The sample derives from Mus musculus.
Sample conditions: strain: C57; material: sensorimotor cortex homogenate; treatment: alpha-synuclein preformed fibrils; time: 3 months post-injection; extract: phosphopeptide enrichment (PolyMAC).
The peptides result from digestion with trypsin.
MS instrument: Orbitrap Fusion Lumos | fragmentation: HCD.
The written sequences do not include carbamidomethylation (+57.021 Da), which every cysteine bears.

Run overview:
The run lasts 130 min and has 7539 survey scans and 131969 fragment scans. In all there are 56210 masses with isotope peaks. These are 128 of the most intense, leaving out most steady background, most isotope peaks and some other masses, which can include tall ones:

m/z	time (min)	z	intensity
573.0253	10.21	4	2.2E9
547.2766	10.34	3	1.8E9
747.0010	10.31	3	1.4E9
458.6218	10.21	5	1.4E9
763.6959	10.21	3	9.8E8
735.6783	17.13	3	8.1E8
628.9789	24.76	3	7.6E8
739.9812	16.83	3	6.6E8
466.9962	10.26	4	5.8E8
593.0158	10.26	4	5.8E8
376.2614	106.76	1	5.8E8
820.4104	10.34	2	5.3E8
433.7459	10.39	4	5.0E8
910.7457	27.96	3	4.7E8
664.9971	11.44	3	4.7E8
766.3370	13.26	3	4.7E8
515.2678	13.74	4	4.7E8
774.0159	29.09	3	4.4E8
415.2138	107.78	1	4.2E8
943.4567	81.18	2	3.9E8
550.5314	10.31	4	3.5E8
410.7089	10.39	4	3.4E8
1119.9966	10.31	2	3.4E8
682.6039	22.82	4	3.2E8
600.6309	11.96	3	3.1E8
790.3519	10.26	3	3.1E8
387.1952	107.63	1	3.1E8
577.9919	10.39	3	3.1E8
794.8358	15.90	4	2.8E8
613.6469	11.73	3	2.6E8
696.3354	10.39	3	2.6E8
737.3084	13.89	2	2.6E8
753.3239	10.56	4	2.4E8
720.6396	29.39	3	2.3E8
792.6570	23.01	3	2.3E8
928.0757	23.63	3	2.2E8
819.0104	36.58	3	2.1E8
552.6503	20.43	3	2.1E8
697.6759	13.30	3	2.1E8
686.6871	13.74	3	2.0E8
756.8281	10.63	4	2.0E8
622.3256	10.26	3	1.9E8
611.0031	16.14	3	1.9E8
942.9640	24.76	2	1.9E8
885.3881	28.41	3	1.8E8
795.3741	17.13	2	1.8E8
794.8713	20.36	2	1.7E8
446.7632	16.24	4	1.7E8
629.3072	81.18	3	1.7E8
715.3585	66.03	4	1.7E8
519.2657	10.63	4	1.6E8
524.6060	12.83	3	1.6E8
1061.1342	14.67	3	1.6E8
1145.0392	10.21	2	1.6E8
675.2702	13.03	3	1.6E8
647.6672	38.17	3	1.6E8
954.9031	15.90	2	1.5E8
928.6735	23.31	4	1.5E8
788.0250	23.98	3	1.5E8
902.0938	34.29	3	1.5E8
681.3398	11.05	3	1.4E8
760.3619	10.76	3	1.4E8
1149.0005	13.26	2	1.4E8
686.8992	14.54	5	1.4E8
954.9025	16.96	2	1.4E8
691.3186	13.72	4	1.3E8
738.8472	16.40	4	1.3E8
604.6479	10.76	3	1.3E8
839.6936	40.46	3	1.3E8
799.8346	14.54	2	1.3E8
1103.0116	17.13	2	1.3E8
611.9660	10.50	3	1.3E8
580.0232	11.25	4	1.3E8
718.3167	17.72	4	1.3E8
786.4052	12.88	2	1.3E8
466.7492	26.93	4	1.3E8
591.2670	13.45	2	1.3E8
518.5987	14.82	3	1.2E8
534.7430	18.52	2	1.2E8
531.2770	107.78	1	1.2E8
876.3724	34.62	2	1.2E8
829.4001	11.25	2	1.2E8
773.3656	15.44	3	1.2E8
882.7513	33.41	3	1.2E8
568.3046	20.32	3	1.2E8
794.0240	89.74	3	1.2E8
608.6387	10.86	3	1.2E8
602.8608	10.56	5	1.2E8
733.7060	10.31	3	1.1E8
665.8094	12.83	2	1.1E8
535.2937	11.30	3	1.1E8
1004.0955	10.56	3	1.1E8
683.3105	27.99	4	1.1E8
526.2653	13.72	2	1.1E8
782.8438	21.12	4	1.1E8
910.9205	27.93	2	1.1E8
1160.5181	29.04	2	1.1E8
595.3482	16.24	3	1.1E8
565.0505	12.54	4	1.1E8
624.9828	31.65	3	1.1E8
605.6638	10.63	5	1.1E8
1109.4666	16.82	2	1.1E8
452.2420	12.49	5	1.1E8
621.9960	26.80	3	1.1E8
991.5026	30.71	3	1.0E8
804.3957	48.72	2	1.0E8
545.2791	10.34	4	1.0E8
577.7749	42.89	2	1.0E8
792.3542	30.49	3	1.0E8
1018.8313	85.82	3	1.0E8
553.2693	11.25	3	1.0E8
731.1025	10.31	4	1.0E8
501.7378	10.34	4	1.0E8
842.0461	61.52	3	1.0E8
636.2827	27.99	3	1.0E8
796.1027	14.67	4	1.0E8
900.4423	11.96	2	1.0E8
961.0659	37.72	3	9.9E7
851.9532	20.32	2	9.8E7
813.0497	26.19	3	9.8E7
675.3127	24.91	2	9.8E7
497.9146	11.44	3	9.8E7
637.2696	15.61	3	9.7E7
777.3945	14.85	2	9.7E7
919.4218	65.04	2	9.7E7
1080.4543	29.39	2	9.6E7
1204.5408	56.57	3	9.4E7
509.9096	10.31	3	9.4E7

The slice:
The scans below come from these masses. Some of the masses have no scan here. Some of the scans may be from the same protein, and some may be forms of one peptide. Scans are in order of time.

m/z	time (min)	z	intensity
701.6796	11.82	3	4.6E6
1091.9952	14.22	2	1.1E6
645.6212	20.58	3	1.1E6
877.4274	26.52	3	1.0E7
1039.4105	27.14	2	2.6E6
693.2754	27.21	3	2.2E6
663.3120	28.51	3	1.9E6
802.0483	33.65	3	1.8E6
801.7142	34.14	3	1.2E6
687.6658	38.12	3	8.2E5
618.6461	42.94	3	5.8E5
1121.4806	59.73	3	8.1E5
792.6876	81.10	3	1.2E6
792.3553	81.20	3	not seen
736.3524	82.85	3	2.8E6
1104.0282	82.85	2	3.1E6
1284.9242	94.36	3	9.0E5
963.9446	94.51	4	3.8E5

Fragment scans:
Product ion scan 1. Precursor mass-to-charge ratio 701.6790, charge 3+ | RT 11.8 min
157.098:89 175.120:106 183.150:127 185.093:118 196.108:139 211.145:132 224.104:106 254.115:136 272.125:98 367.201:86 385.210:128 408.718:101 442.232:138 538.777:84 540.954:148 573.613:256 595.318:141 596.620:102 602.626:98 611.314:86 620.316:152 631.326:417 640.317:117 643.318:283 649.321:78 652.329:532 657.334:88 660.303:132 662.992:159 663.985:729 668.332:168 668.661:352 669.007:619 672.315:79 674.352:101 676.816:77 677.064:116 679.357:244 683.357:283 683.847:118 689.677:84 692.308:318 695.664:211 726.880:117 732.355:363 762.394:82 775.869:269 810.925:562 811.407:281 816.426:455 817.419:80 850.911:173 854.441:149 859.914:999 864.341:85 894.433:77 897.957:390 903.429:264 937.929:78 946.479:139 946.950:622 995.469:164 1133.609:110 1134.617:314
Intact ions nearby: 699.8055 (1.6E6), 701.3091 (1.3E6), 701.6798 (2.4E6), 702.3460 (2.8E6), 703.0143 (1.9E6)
Labelled peaks: 157.098 [int PS-CO], 175.120 [y1], 183.150 [a2], 185.093 [int PS], 211.145 [b2], 254.115 [int PSS-H2O], 272.125 [int PSS], 367.201 [b4-H2O], 385.210 [b4], 408.718 [y7²⁺], 595.318 [b13-H3PO4²⁺], 602.626 [y17³⁺], 640.317 [y11²⁺], 663.985 [y19³⁺], 683.357 [y13-H3PO4²⁺], 695.664 [precursor-H2O³⁺], 726.880 [y14-H3PO4²⁺], 732.355 [y13²⁺], 762.394 [y15-H3PO4²⁺], 775.869 [y14²⁺], 810.925 [y16-H3PO4²⁺], 816.426 [y7], 850.911 [y16-H2O²⁺], 854.441 [y17-H3PO4²⁺], 859.914 [y16²⁺], 894.433 [y17-H2O²⁺], 897.957 [y18-H3PO4²⁺], 903.429 [y17²⁺], 937.929 [y18-H2O²⁺], 946.479 [y19-H3PO4²⁺], 946.950 [y18²⁺], 995.469 [y19²⁺]
Proposed sequence: LPSSPASPSPKGT[+79.9663]PEKASER
Assignment confidence: medium, 75%
Other candidates: LPSSPASPS[+79.9663]PKGTPEKASER - very low, 25%
Positional isomers that this scan does not fully resolve.
Protein: Band 4.1-like protein 1 (Epb41l1, Q9Z2H5)

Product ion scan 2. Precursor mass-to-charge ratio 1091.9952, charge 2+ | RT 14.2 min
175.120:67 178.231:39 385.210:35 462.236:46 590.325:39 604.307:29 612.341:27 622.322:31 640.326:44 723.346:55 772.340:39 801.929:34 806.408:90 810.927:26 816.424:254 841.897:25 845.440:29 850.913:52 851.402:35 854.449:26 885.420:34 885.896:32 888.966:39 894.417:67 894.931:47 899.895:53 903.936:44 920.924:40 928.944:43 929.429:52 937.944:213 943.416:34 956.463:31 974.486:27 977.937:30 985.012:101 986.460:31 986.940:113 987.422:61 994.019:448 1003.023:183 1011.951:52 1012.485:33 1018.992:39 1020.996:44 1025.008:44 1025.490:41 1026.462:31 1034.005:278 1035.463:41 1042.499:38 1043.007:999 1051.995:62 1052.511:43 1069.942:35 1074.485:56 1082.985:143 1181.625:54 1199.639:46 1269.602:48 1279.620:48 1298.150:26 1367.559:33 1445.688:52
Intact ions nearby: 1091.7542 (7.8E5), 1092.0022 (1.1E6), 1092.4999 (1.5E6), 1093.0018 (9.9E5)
Labelled peaks: 175.120 [y1], 385.210 [b4], 462.236 [y4], 590.325 [y5], 612.341 [a7], 622.322 [b7-H2O], 640.326 [b7], 723.346 [y13-H3PO4²⁺], 772.340 [y13²⁺], 806.408 [b9-H3PO4], 816.424 [y7], 850.913 [y16-H3PO4²⁺], 894.417 [y17-H3PO4²⁺], 899.895 [y16²⁺], 937.944 [y18-H3PO4²⁺], 943.416 [y17²⁺], 956.463 [y9-H3PO4], 977.937 [y18-H2O²⁺], 986.460 [y19-H3PO4²⁺], 986.940 [y18²⁺], 1026.462 [y19-H2O²⁺], 1035.463 [y19²⁺], 1043.007 [precursor-H3PO4²⁺], 1082.985 [precursor-H2O²⁺], 1181.625 [y11-H3PO4], 1269.602 [b13-H3PO4], 1279.620 [y11], 1367.559 [b13], 1445.688 [y13-H3PO4]
Proposed sequence: LPSSPASPS[+79.9663]PKGT[+79.9663]PEKASER
Assignment confidence: high, 99%
Protein: Band 4.1-like protein 1 (Epb41l1, Q9Z2H5)

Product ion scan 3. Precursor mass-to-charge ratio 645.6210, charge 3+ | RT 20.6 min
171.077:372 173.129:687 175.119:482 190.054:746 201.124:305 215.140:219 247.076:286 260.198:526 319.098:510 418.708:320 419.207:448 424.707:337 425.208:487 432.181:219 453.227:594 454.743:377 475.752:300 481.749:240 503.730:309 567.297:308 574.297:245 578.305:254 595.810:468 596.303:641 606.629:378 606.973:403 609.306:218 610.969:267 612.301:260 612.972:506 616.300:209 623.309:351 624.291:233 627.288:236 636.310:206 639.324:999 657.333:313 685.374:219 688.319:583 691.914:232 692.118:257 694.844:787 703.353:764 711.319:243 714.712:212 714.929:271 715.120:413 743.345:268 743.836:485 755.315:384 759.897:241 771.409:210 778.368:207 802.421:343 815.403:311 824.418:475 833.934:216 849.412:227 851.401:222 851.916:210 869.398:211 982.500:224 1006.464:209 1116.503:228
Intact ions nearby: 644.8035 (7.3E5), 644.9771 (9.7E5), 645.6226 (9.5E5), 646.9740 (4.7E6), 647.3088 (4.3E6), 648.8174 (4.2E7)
Labelled peaks: 175.119 [y1], 190.054 [b1], 319.098 [b2], 432.181 [b3], 454.743 [y9-H3PO4²⁺], 503.730 [y9²⁺], 567.297 [y11-H3PO4²⁺], 595.810 [y12-H3PO4²⁺], 612.972 [precursor-H3PO4³⁺], 624.291 [precursor-CH4SO³⁺], 639.324 [y13-H3PO4²⁺], 685.374 [y6], 688.319 [y13²⁺], 703.353 [y14-H3PO4²⁺], 743.345 [y14-H2O²⁺], 743.836 [y14-NH3²⁺], 759.897 [y15-H3PO4²⁺], 824.418 [y16-H3PO4²⁺], 1006.464 [y9], 1116.503 [y10-H2O]
Proposed sequence: [+42.0106]-M[+15.9949]EIQSGPQPGS[+79.9663]PGRAER
Assignment confidence: high, 99%
Protein: Tubulin--tyrosine ligase-like protein 12 (Ttll12, Q3UDE2)

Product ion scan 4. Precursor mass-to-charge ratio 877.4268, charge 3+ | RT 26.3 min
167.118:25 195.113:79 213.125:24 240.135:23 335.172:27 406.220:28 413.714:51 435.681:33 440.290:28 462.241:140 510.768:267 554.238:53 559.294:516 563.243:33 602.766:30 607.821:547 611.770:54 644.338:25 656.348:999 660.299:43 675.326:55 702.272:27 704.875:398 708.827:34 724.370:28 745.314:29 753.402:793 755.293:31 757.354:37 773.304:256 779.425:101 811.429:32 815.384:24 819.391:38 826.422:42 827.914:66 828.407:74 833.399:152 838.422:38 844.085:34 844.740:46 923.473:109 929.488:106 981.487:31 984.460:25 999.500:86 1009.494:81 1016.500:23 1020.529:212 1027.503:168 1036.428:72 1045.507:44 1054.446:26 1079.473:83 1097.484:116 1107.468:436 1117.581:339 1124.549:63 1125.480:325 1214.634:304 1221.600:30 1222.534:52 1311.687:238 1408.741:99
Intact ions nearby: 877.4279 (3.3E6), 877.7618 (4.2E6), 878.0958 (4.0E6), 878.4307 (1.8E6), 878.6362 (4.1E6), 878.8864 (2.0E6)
Labelled peaks: 167.118 [int PP-CO], 195.113 [int PP], 413.714 [y8²⁺], 435.681 [b8²⁺], 462.241 [y9²⁺], 510.768 [y10²⁺], 554.238 [b11-H2O²⁺], 559.294 [y11²⁺], 563.243 [b11²⁺], 602.766 [b12-H2O²⁺], 607.821 [y12²⁺], 611.770 [b12²⁺], 656.348 [y13²⁺], 660.299 [b13²⁺], 675.326 [b7-H3PO4], 704.875 [y14²⁺], 708.827 [b14²⁺], 753.402 [y15²⁺], 755.293 [b7-H2O], 757.354 [b15²⁺], 773.304 [b7], 826.422 [y8], 923.473 [y9], 929.488 [y19²⁺], 1020.529 [y10], 1027.503 [b11-H3PO4], 1036.428 [b10-H2O], 1054.446 [b10], 1097.484 [a11], 1107.468 [b11-H2O], 1117.581 [y11], 1124.549 [b12-H3PO4], 1125.480 [b11], 1214.634 [y12], 1221.600 [b13-H3PO4], 1222.534 [b12], 1311.687 [y13], 1408.741 [y14]
Proposed sequence: ARSS[+79.9663]YGAPPSAPPPPPPPPPQGGSQR
Assignment confidence: low, 50%
Other candidates: ARS[+79.9663]SYGAPPSAPPPPPPPPPQGGSQR - low, 40%
Positional isomers that this scan does not fully resolve.
Protein: Transmembrane protein 121B (Tmem121b, Q99MX7)

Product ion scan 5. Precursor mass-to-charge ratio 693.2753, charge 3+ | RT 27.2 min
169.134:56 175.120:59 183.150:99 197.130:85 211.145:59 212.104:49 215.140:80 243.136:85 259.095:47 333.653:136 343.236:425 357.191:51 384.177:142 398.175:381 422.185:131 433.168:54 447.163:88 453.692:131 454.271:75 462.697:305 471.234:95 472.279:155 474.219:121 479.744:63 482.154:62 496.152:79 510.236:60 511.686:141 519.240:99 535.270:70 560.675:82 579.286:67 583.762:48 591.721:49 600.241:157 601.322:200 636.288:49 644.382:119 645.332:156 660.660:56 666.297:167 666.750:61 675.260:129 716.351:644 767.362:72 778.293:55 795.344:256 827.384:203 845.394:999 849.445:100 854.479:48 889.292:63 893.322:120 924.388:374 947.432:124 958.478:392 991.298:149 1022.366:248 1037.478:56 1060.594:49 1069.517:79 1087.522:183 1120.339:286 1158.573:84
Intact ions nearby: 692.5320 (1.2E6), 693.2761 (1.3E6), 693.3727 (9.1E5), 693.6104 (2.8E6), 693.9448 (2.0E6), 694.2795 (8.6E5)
Labelled peaks: 169.134 [int PV-CO], 197.130 [int PV], 215.140 [int EL-CO], 243.136 [int EL], 259.095 [int EE], 343.236 [y3], 357.191 [b3], 447.163 [b9-H3PO4²⁺], 454.271 [y4-H2O], 471.234 [b5], 472.279 [y4], 479.744 [y8²⁺], 496.152 [b9²⁺], 511.686 [b10-H3PO4²⁺], 560.675 [b10²⁺], 601.322 [y5], 716.351 [y6], 827.384 [y7-H2O], 845.394 [y7], 893.322 [b9-H3PO4], 958.478 [y8], 991.298 [b9], 1022.366 [b10-H3PO4], 1069.517 [y9-H2O], 1087.522 [y9], 1120.339 [b10]
Proposed sequence: AERGGS[+79.9663]S[+79.9663]GEELEDEEPVK
Assignment confidence: high, 99%
Protein: Hepatoma-derived growth factor-related protein 2 (Hdgfl2, Q3UMU9)

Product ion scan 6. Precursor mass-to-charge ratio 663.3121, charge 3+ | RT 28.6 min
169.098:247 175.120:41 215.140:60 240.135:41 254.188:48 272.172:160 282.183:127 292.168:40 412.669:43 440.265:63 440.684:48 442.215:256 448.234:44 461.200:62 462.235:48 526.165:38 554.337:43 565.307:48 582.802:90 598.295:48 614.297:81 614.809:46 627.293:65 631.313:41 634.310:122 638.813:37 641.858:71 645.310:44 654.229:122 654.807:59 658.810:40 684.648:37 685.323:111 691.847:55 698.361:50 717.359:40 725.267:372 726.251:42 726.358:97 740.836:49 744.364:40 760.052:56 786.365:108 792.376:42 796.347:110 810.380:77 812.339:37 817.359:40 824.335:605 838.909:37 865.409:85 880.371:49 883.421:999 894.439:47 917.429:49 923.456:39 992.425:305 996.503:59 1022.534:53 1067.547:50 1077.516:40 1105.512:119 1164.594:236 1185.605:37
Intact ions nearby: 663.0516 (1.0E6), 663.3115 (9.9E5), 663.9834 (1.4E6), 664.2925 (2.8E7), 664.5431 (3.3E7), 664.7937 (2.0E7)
Labelled peaks: 169.098 [int PA], 282.183 [int PAI], 412.669 [b7²⁺], 442.215 [y8²⁺], 461.200 [b8²⁺], 526.165 [b4], 582.802 [y11²⁺], 598.295 [y5], 627.293 [b6-H3PO4], 654.229 [b5], 685.323 [y6], 725.267 [b6], 726.358 [b7-H3PO4], 786.365 [y7], 824.335 [b7], 865.409 [y8-H2O], 883.421 [y8], 894.439 [b9-H3PO4], 992.425 [b9], 996.503 [y9], 1067.547 [y10], 1077.516 [a10], 1105.512 [b10], 1164.594 [y11]
Proposed sequence: RS[+79.9663]SDQAVPAIPTSNSYSK
Assignment confidence: low, 50%
Other candidates: RSS[+79.9663]DQAVPAIPTSNSYSK - low, 45%
Positional isomers that this scan does not fully resolve.
Protein: Serine/threonine-protein kinase MARK2 (Mark2, Q05512)

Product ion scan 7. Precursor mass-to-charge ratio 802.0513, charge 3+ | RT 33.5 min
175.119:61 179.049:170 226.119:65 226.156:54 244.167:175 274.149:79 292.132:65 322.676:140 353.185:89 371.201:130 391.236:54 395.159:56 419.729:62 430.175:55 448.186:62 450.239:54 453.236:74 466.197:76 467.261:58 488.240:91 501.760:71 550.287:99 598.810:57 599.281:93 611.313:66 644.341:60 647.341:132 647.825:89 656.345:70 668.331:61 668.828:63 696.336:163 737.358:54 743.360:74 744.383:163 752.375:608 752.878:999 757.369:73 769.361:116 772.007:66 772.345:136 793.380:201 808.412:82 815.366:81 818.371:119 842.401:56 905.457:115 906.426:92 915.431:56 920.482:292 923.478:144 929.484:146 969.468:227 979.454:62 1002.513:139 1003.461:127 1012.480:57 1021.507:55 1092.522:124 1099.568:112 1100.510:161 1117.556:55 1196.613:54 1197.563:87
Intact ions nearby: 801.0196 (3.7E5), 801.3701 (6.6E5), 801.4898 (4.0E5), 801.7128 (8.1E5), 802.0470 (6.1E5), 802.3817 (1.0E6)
Labelled peaks: 175.119 [y1], 226.119 [int GAP], 292.132 [int YGA], 353.185 [int APPS], 395.159 [b4], 448.186 [b5-H2O], 450.239 [int PPSAP], 453.236 [y9-H3PO4²⁺], 466.197 [b5], 501.760 [y10-H3PO4²⁺], 550.287 [y11-H3PO4²⁺], 598.810 [y12-H3PO4²⁺], 599.281 [y11²⁺], 647.341 [y13-H3PO4²⁺], 696.336 [y13²⁺], 744.383 [y15-H3PO4²⁺], 793.380 [y15²⁺], 808.412 [y8-H3PO4], 818.371 [b9], 905.457 [y9-H3PO4], 915.431 [b10], 920.482 [y19-H3PO4²⁺], 969.468 [y19²⁺], 1002.513 [y10-H3PO4], 1003.461 [y9], 1012.480 [b11], 1099.568 [y11-H3PO4], 1100.510 [y10], 1196.613 [y12-H3PO4], 1197.563 [y11]
Proposed sequence: SSYGAPPSAPPPPPPPPPQGGS[+79.9663]QR picked at isotope +1
Assignment confidence: fairly high, 90%
Protein: Transmembrane protein 121B (Tmem121b, Q99MX7)

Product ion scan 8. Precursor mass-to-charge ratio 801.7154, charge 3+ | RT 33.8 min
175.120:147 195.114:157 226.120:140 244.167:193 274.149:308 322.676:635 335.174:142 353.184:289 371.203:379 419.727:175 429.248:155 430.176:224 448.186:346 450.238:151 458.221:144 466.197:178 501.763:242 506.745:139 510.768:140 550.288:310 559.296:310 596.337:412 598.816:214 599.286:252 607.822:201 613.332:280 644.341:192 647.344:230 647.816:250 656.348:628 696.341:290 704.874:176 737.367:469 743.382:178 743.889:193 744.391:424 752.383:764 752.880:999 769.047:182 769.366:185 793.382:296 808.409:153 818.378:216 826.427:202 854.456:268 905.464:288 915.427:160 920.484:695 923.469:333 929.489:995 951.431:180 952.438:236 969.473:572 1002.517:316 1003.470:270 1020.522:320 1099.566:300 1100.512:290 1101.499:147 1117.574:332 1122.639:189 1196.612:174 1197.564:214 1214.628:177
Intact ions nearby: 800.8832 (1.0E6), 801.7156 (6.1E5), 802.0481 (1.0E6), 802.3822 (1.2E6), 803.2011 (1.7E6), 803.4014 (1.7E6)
Labelled peaks: 175.120 [y1], 226.120 [int GAP], 353.184 [int APPS], 448.186 [b5-H2O], 450.238 [int PPSAP], 466.197 [b5], 501.763 [y10-H3PO4²⁺], 550.288 [y11-H3PO4²⁺], 598.816 [y12-H3PO4²⁺], 599.286 [y11²⁺], 647.344 [y13-H3PO4²⁺], 647.816 [y12²⁺], 696.341 [y13²⁺], 744.391 [y15-H3PO4²⁺], 769.047 [precursor-H3PO4³⁺], 793.382 [y15²⁺], 808.409 [y8-H3PO4], 818.378 [b9], 905.464 [y9-H3PO4], 915.427 [b10], 920.484 [y19-H3PO4²⁺], 969.473 [y19²⁺], 1002.517 [y10-H3PO4], 1099.566 [y11-H3PO4], 1100.512 [y10], 1196.612 [y12-H3PO4], 1197.564 [y11]
Proposed sequence: SSYGAPPSAPPPPPPPPPQGGS[+79.9663]QR
Assignment confidence: fairly high, 90%
Protein: Transmembrane protein 121B (Tmem121b, Q99MX7)

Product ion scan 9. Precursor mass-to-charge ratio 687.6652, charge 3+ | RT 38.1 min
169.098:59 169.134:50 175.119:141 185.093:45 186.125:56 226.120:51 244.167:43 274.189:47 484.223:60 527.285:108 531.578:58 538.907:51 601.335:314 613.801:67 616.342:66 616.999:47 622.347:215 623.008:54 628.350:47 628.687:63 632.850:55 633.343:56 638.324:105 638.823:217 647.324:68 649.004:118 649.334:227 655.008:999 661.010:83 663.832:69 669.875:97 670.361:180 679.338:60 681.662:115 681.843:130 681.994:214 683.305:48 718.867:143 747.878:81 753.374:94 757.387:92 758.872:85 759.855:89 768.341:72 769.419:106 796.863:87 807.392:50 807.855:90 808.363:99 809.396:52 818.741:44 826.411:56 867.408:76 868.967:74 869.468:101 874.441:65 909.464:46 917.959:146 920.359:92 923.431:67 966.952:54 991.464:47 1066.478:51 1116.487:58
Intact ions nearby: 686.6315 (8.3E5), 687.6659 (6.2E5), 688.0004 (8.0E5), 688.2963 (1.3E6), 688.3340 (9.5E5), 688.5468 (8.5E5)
Labelled peaks: 175.119 [y1], 186.125 [int GK], 527.285 [b5-H3PO4], 601.335 [y5], 613.801 [y11²⁺], 638.324 [b12-H2O²⁺], 638.823 [b12-NH3²⁺], 647.324 [b12²⁺], 655.008 [precursor-H3PO4³⁺], 669.875 [y13-H3PO4²⁺], 670.361 [y6-H3PO4], 681.662 [precursor-H2O³⁺], 681.843 [b13-H3PO4²⁺], 681.994 [precursor-NH3³⁺], 718.867 [y13²⁺], 753.374 [y14-H3PO4²⁺], 768.341 [y6], 769.419 [y7-H3PO4], 867.408 [y7], 874.441 [y16-H3PO4²⁺], 917.959 [y17-H3PO4²⁺], 923.431 [y16²⁺], 966.952 [y17²⁺], 991.464 [b9-H2O], 1066.478 [b10]
Proposed sequence: KSLES[+79.9663]PLSSGKVS[+79.9663]PESIR
Assignment confidence: high, 99%
Protein: Protein turtle homolog B (Igsf9b, E9PZ19)

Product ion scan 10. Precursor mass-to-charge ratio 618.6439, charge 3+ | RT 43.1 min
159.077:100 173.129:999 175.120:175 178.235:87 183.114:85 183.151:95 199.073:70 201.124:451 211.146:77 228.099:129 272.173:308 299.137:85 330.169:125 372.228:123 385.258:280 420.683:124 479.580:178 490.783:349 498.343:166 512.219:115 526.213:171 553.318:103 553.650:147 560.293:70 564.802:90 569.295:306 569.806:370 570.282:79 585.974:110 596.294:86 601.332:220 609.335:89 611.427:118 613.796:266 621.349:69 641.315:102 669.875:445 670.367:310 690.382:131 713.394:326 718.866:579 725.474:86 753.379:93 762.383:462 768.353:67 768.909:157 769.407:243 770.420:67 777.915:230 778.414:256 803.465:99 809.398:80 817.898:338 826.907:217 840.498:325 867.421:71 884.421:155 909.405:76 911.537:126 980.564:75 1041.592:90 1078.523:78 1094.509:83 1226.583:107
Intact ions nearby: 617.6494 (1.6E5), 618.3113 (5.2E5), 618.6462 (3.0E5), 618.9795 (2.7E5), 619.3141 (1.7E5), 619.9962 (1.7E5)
Labelled peaks: 173.129 [a2], 175.120 [y1], 183.114 [b2-H2O], 183.151 [int PL-CO], 201.124 [b2], 211.146 [int PL], 330.169 [b3], 372.228 [int SGKV], 564.802 [y11-H3PO4²⁺], 570.282 [y10²⁺], 601.332 [y5], 609.335 [b6-H2O], 613.796 [y11²⁺], 621.349 [y12-H3PO4²⁺], 669.875 [y13-H3PO4²⁺], 713.394 [y14-H3PO4²⁺], 718.866 [y13²⁺], 753.379 [y14-H2O²⁺], 762.383 [y14²⁺], 777.915 [y15-H3PO4²⁺], 778.414 [y15-H3PO4²⁺+i], 817.898 [y15-H2O²⁺], 826.907 [y15²⁺], 1226.583 [y11]
Proposed sequence: SLESPLSSGKVS[+79.9663]PESIR picked at isotope +1
Assignment confidence: fairly high, 95%
Protein: Protein turtle homolog B (Igsf9b, E9PZ19)

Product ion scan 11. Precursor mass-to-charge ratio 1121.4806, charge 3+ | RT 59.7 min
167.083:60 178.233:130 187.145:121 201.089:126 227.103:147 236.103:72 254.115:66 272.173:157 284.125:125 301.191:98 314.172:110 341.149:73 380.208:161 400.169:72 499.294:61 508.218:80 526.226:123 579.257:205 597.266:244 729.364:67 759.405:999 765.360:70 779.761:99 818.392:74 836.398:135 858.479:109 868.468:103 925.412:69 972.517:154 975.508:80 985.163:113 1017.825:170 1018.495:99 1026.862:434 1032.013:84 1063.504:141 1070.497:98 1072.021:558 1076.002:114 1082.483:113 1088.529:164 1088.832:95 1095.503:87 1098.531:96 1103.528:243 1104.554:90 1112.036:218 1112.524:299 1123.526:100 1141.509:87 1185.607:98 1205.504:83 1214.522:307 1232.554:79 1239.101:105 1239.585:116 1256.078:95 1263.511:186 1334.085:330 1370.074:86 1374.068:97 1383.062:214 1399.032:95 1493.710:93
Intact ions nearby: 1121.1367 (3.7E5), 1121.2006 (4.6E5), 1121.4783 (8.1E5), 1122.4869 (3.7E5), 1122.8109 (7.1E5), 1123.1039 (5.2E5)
Labelled peaks: 284.125 [int GPE], 301.191 [y3], 341.149 [b4], 400.169 [int AAPC], 508.218 [b7-H2O], 526.226 [b7], 579.257 [b8-H2O], 597.266 [b8], 765.360 [b10], 818.392 [b11-H2O], 836.398 [b11], 1214.522 [y24-H3PO4²⁺], 1263.511 [y24²⁺], 1334.085 [y27-H3PO4²⁺], 1374.068 [y27-H2O²⁺], 1383.062 [y27²⁺]
Proposed sequence: GGPEGGAAPAAPCAAGSGPADTEMEEVFDHGS[+79.9663]PGK picked at isotope +1
Assignment confidence: low, 55%
Protein: SWI/SNF-related matrix-associated actin-dependent regulator of chromatin subfamily A member 5 (Smarca5, Q91ZW3), if the peptide is right

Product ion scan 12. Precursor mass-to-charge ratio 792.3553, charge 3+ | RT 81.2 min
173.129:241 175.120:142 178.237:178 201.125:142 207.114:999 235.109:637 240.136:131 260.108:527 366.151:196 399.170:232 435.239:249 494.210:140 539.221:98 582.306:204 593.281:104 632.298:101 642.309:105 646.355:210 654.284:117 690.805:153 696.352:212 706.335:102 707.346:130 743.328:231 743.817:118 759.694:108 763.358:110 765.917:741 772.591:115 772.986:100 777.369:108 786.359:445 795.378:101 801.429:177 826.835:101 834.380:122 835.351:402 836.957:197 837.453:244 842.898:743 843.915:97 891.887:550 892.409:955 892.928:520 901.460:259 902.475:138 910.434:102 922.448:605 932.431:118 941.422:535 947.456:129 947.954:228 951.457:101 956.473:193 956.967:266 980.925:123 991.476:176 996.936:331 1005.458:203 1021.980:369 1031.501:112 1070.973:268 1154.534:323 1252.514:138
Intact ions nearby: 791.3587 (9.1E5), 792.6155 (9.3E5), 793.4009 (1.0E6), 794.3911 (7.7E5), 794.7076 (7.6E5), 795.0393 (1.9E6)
Labelled peaks: 175.120 [y1], 207.114 [a2], 235.109 [b2], 260.108 [int MQ], 366.151 [b3], 435.239 [y3], 494.210 [b4], 582.306 [y4], 593.281 [b5], 690.805 [y10²⁺], 696.352 [y5], 706.335 [y11-H3PO4²⁺], 759.694 [precursor-H3PO4³⁺], 786.359 [y12-H3PO4²⁺], 826.835 [y12-NH3²⁺], 835.351 [y12²⁺], 842.898 [y13-H3PO4²⁺], 891.887 [y13²⁺], 922.448 [y7], 941.422 [y14²⁺], 991.476 [y8-H3PO4], 996.936 [y15-NH3²⁺], 1005.458 [y15²⁺], 1021.980 [y16-H3PO4²⁺], 1070.973 [y16²⁺], 1154.534 [y9-H3PO4], 1252.514 [y9]
Proposed sequence: SFMQVLCEKYS[+79.9663]PENFPYR
Assignment confidence: high, 99%
Protein: Tubulin-specific chaperone cofactor E-like protein (Tbcel, Q8C5W3)

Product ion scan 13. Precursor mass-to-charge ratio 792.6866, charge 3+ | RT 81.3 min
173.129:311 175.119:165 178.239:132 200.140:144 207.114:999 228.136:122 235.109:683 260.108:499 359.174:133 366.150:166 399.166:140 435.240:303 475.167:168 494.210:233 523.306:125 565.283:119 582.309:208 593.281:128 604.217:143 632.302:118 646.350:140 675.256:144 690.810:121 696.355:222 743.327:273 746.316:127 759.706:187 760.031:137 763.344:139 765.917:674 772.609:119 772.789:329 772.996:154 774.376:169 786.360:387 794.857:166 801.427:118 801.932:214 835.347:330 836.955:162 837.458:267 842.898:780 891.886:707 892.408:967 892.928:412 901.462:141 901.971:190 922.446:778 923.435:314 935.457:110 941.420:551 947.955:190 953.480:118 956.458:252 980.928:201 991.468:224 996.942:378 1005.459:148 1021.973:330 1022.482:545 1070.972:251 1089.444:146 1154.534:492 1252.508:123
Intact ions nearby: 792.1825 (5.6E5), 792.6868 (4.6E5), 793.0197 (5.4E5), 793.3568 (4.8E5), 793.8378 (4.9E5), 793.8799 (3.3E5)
Labelled peaks: 175.119 [y1], 200.140 [int QV-CO], 207.114 [a2], 228.136 [int QV], 235.109 [b2], 260.108 [int MQ], 359.174 [int MQV], 366.150 [b3], 435.240 [y3], 494.210 [b4], 565.283 [y4-NH3], 582.309 [y4], 593.281 [b5], 690.810 [y10²⁺], 696.355 [y5], 746.316 [y11-H2O²⁺], 763.344 [y17³⁺], 786.360 [y12-H3PO4²⁺], 835.347 [y12²⁺], 842.898 [y13-H3PO4²⁺], 891.886 [y13²⁺], 922.446 [y7], 941.420 [y14²⁺], 956.458 [y15-H3PO4²⁺], 991.468 [y8-H3PO4], 996.942 [y15-NH3²⁺], 1005.459 [y15²⁺], 1021.973 [y16-H3PO4²⁺], 1022.482 [y16-H3PO4²⁺+i], 1070.972 [y16²⁺], 1089.444 [y8], 1154.534 [y9-H3PO4], 1252.508 [y9]
Proposed sequence: SFMQVLCEKYS[+79.9663]PENFPYR picked at isotope +1
Assignment confidence: high, 99%
Protein: Tubulin-specific chaperone cofactor E-like protein (Tbcel, Q8C5W3)

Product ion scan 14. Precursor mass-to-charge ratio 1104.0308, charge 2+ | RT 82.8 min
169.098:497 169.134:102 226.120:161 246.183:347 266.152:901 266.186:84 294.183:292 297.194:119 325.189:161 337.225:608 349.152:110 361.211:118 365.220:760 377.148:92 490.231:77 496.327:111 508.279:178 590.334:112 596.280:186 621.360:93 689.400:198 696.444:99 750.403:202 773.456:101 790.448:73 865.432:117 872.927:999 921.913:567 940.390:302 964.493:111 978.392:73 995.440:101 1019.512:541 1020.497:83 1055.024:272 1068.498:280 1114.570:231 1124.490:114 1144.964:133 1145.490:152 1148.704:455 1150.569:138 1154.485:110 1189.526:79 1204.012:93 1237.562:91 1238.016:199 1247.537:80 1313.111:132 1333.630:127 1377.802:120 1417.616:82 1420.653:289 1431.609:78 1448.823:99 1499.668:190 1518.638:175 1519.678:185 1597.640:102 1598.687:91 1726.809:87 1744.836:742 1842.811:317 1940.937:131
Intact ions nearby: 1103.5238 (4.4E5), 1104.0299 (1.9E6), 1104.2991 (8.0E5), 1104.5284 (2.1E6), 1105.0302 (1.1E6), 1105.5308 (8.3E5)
Labelled peaks: 169.098 [b2], 226.120 [int PGA], 246.183 [y2], 266.152 [b3], 294.183 [int PPV], 325.189 [int VPGA], 337.225 [a4], 361.211 [y3], 365.220 [b4], 508.279 [y4], 590.334 [b7], 621.360 [y5], 689.400 [b8], 750.403 [y6], 865.432 [y7], 872.927 [y18-H3PO4²⁺], 921.913 [y18²⁺], 964.493 [y8], 1019.512 [y21-H3PO4²⁺], 1055.024 [precursor-H3PO4²⁺], 1068.498 [y21²⁺], 1150.569 [y10], 1333.630 [y13-H3PO4], 1420.653 [y14-H3PO4], 1431.609 [y13], 1518.638 [y14], 1744.836 [y18-H3PO4], 1842.811 [y18], 1940.937 [y20-H3PO4]
Proposed sequence: APPVPGAVSGGS[+79.9663]GEVDELFDVK
Assignment confidence: fairly high, 90%
Protein: Coatomer subunit epsilon (Cope, O89079)

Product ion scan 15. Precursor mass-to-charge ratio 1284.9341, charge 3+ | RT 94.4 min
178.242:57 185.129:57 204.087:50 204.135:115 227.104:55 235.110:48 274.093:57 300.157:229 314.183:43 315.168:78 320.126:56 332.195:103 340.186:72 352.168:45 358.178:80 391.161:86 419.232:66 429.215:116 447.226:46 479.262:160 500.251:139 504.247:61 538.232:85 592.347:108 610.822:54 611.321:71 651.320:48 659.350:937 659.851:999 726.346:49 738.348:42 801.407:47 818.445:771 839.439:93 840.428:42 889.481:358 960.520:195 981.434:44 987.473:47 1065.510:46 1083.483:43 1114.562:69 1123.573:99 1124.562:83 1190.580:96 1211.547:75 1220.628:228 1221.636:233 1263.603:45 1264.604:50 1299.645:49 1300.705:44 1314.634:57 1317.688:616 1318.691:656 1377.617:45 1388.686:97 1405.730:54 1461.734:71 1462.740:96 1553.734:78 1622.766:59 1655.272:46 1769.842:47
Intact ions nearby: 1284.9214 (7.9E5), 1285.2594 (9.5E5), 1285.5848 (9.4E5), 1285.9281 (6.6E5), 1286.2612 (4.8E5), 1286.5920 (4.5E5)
Labelled peaks: 185.129 [b2], 204.135 [y2], 227.104 [int PE], 235.110 [int FS], 300.157 [b3], 314.183 [y3-H2O], 315.168 [y3-NH3], 320.126 [int DFG], 332.195 [y3], 340.186 [int PEL], 352.168 [int FGF], 358.178 [int PPY], 391.161 [int NEF], 419.232 [a4], 429.215 [b4-H2O], 447.226 [b4], 479.262 [y4], 500.251 [int PPYAA], 504.247 [b5], 538.232 [int KLDT[+79.9663]], 592.347 [y5], 610.822 [y11²⁺], 611.321 [y11²⁺+i], 651.320 [b6], 659.350 [y12²⁺], 659.851 [y12²⁺+i], 738.348 [b7], 818.445 [y7], 889.481 [y8], 960.520 [y9], 981.434 [b9], 1123.573 [y10], 1211.547 [b11-H2O], 1220.628 [y11], 1221.636 [y11+i], 1263.603 [y23-H3PO4²⁺], 1317.688 [y12], 1318.691 [y12+i], 1461.734 [y14], 1462.740 [y14+i]
Proposed sequence: IADFGFSNEFTFGNKLDT[+79.9663]FCGSPPYAAPELFQGK
Assignment confidence: low, 50%
Other candidates: IADFGFSNEFTFGNKLDTFCGS[+79.9663]PPYAAPELFQGK - very low, 30%; IADFGFSNEFT[+79.9663]FGNKLDTFCGSPPYAAPELFQGK - very low, 10%
Positional isomers that this scan does not fully resolve.
Protein: Serine/threonine-protein kinase MARK2 (Mark2, Q05512)

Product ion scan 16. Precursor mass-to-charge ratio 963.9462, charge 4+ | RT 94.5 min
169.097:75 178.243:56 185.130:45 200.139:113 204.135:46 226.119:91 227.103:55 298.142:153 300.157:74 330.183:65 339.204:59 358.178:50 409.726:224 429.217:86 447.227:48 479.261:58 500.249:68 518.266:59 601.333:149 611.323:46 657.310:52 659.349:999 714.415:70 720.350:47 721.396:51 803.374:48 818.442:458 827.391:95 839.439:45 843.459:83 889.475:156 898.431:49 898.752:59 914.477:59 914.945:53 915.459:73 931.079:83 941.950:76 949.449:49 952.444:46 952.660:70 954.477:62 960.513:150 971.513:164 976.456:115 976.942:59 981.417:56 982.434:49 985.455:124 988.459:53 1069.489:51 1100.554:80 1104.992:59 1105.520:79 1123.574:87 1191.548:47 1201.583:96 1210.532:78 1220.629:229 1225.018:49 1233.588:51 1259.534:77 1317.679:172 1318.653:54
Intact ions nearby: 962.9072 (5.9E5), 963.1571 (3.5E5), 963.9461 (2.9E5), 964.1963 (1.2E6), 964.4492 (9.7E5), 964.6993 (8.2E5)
Labelled peaks: 169.097 [int AP], 185.130 [b2], 204.135 [y2], 227.103 [int PE], 298.142 [int APE], 300.157 [b3], 358.178 [int PPY], 409.726 [y7²⁺], 429.217 [b4-H2O], 447.227 [b4], 479.261 [y4], 500.249 [int PPYAA], 659.349 [y12²⁺], 721.396 [y6], 818.442 [y7], 889.475 [y8], 952.444 [b17²⁺], 960.513 [y9], 981.417 [b9], 1123.574 [y10], 1210.532 [y21²⁺], 1220.629 [y11], 1259.534 [b22-H2O²⁺], 1317.679 [y12]
Proposed sequence: IADFGFSNEFTFGNKLDTFCGS[+79.9663]PPYAAPELFQGK
Assignment confidence: low, 40%
Other candidates: IADFGFS[+79.9663]NEFTFGNKLDTFCGSPPYAAPELFQGK - very low, 20%; IADFGFSNEFT[+79.9663]FGNKLDTFCGSPPYAAPELFQGK - very low, 15%; IADFGFSNEFTFGNKLDT[+79.9663]FCGSPPYAAPELFQGK - very low, 15%
Positional isomers that this scan does not fully resolve.
Protein: Serine/threonine-protein kinase MARK2 (Mark2, Q05512)

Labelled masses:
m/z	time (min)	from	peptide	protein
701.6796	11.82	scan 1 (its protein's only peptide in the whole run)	LPSSPASPSPKGT[+79.9663]PEKASER (site uncertain)	Epb41l1 (rests on one peptide)
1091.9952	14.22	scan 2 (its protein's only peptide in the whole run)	LPSSPASPS[+79.9663]PKGT[+79.9663]PEKASER	Epb41l1 (rests on one peptide)
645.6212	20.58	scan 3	[+42.0106]-M[+15.9949]EIQSGPQPGS[+79.9663]PGRAER	Ttll12
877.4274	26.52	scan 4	ARSS[+79.9663]YGAPPSAPPPPPPPPPQGGSQR (site uncertain)	Tmem121b
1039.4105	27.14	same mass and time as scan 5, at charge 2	AERGGS[+79.9663]S[+79.9663]GEELEDEEPVK	Hdgfl2
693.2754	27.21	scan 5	AERGGS[+79.9663]S[+79.9663]GEELEDEEPVK	Hdgfl2
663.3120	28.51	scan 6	RS[+79.9663]SDQAVPAIPTSNSYSK (site uncertain)	Mark2
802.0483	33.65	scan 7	SSYGAPPSAPPPPPPPPPQGGS[+79.9663]QR picked at isotope +1	Tmem121b
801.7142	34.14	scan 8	SSYGAPPSAPPPPPPPPPQGGS[+79.9663]QR	Tmem121b
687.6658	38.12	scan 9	KSLES[+79.9663]PLSSGKVS[+79.9663]PESIR	Igsf9b
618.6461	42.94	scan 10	SLESPLSSGKVS[+79.9663]PESIR picked at isotope +1	Igsf9b
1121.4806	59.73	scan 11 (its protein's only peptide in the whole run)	GGPEGGAAPAAPCAAGSGPADTEMEEVFDHGS[+79.9663]PGK picked at isotope +1 (uncertain)	Smarca5, if the peptide is right (rests on one peptide)
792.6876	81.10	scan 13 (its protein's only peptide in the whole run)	SFMQVLCEKYS[+79.9663]PENFPYR picked at isotope +1	Tbcel (rests on one peptide)
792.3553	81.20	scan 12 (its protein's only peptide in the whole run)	SFMQVLCEKYS[+79.9663]PENFPYR	Tbcel (rests on one peptide)
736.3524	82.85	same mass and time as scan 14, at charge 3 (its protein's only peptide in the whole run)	APPVPGAVSGGS[+79.9663]GEVDELFDVK	Cope (rests on one peptide)
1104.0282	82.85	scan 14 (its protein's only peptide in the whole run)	APPVPGAVSGGS[+79.9663]GEVDELFDVK	Cope (rests on one peptide)
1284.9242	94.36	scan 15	IADFGFSNEFTFGNKLDT[+79.9663]FCGSPPYAAPELFQGK (site uncertain)	Mark2
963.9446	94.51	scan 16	IADFGFSNEFTFGNKLDTFCGS[+79.9663]PPYAAPELFQGK (site uncertain)	Mark2

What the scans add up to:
- Scans 4, 7 and 8: 2 peptides of Transmembrane protein 121B (Tmem121b, Q99MX7). These scans cover residues 525-550 of its 572 residues.
- Scans 6, 15 and 16: 2 peptides of Serine/threonine-protein kinase MARK2 (Mark2, Q05512). These scans cover residues 191-224 and 407-424 of its 776 residues.
- Scans 9 and 10: 2 peptides of Protein turtle homolog B (Igsf9b, E9PZ19). These scans cover residues 771-788 of its 1328 residues.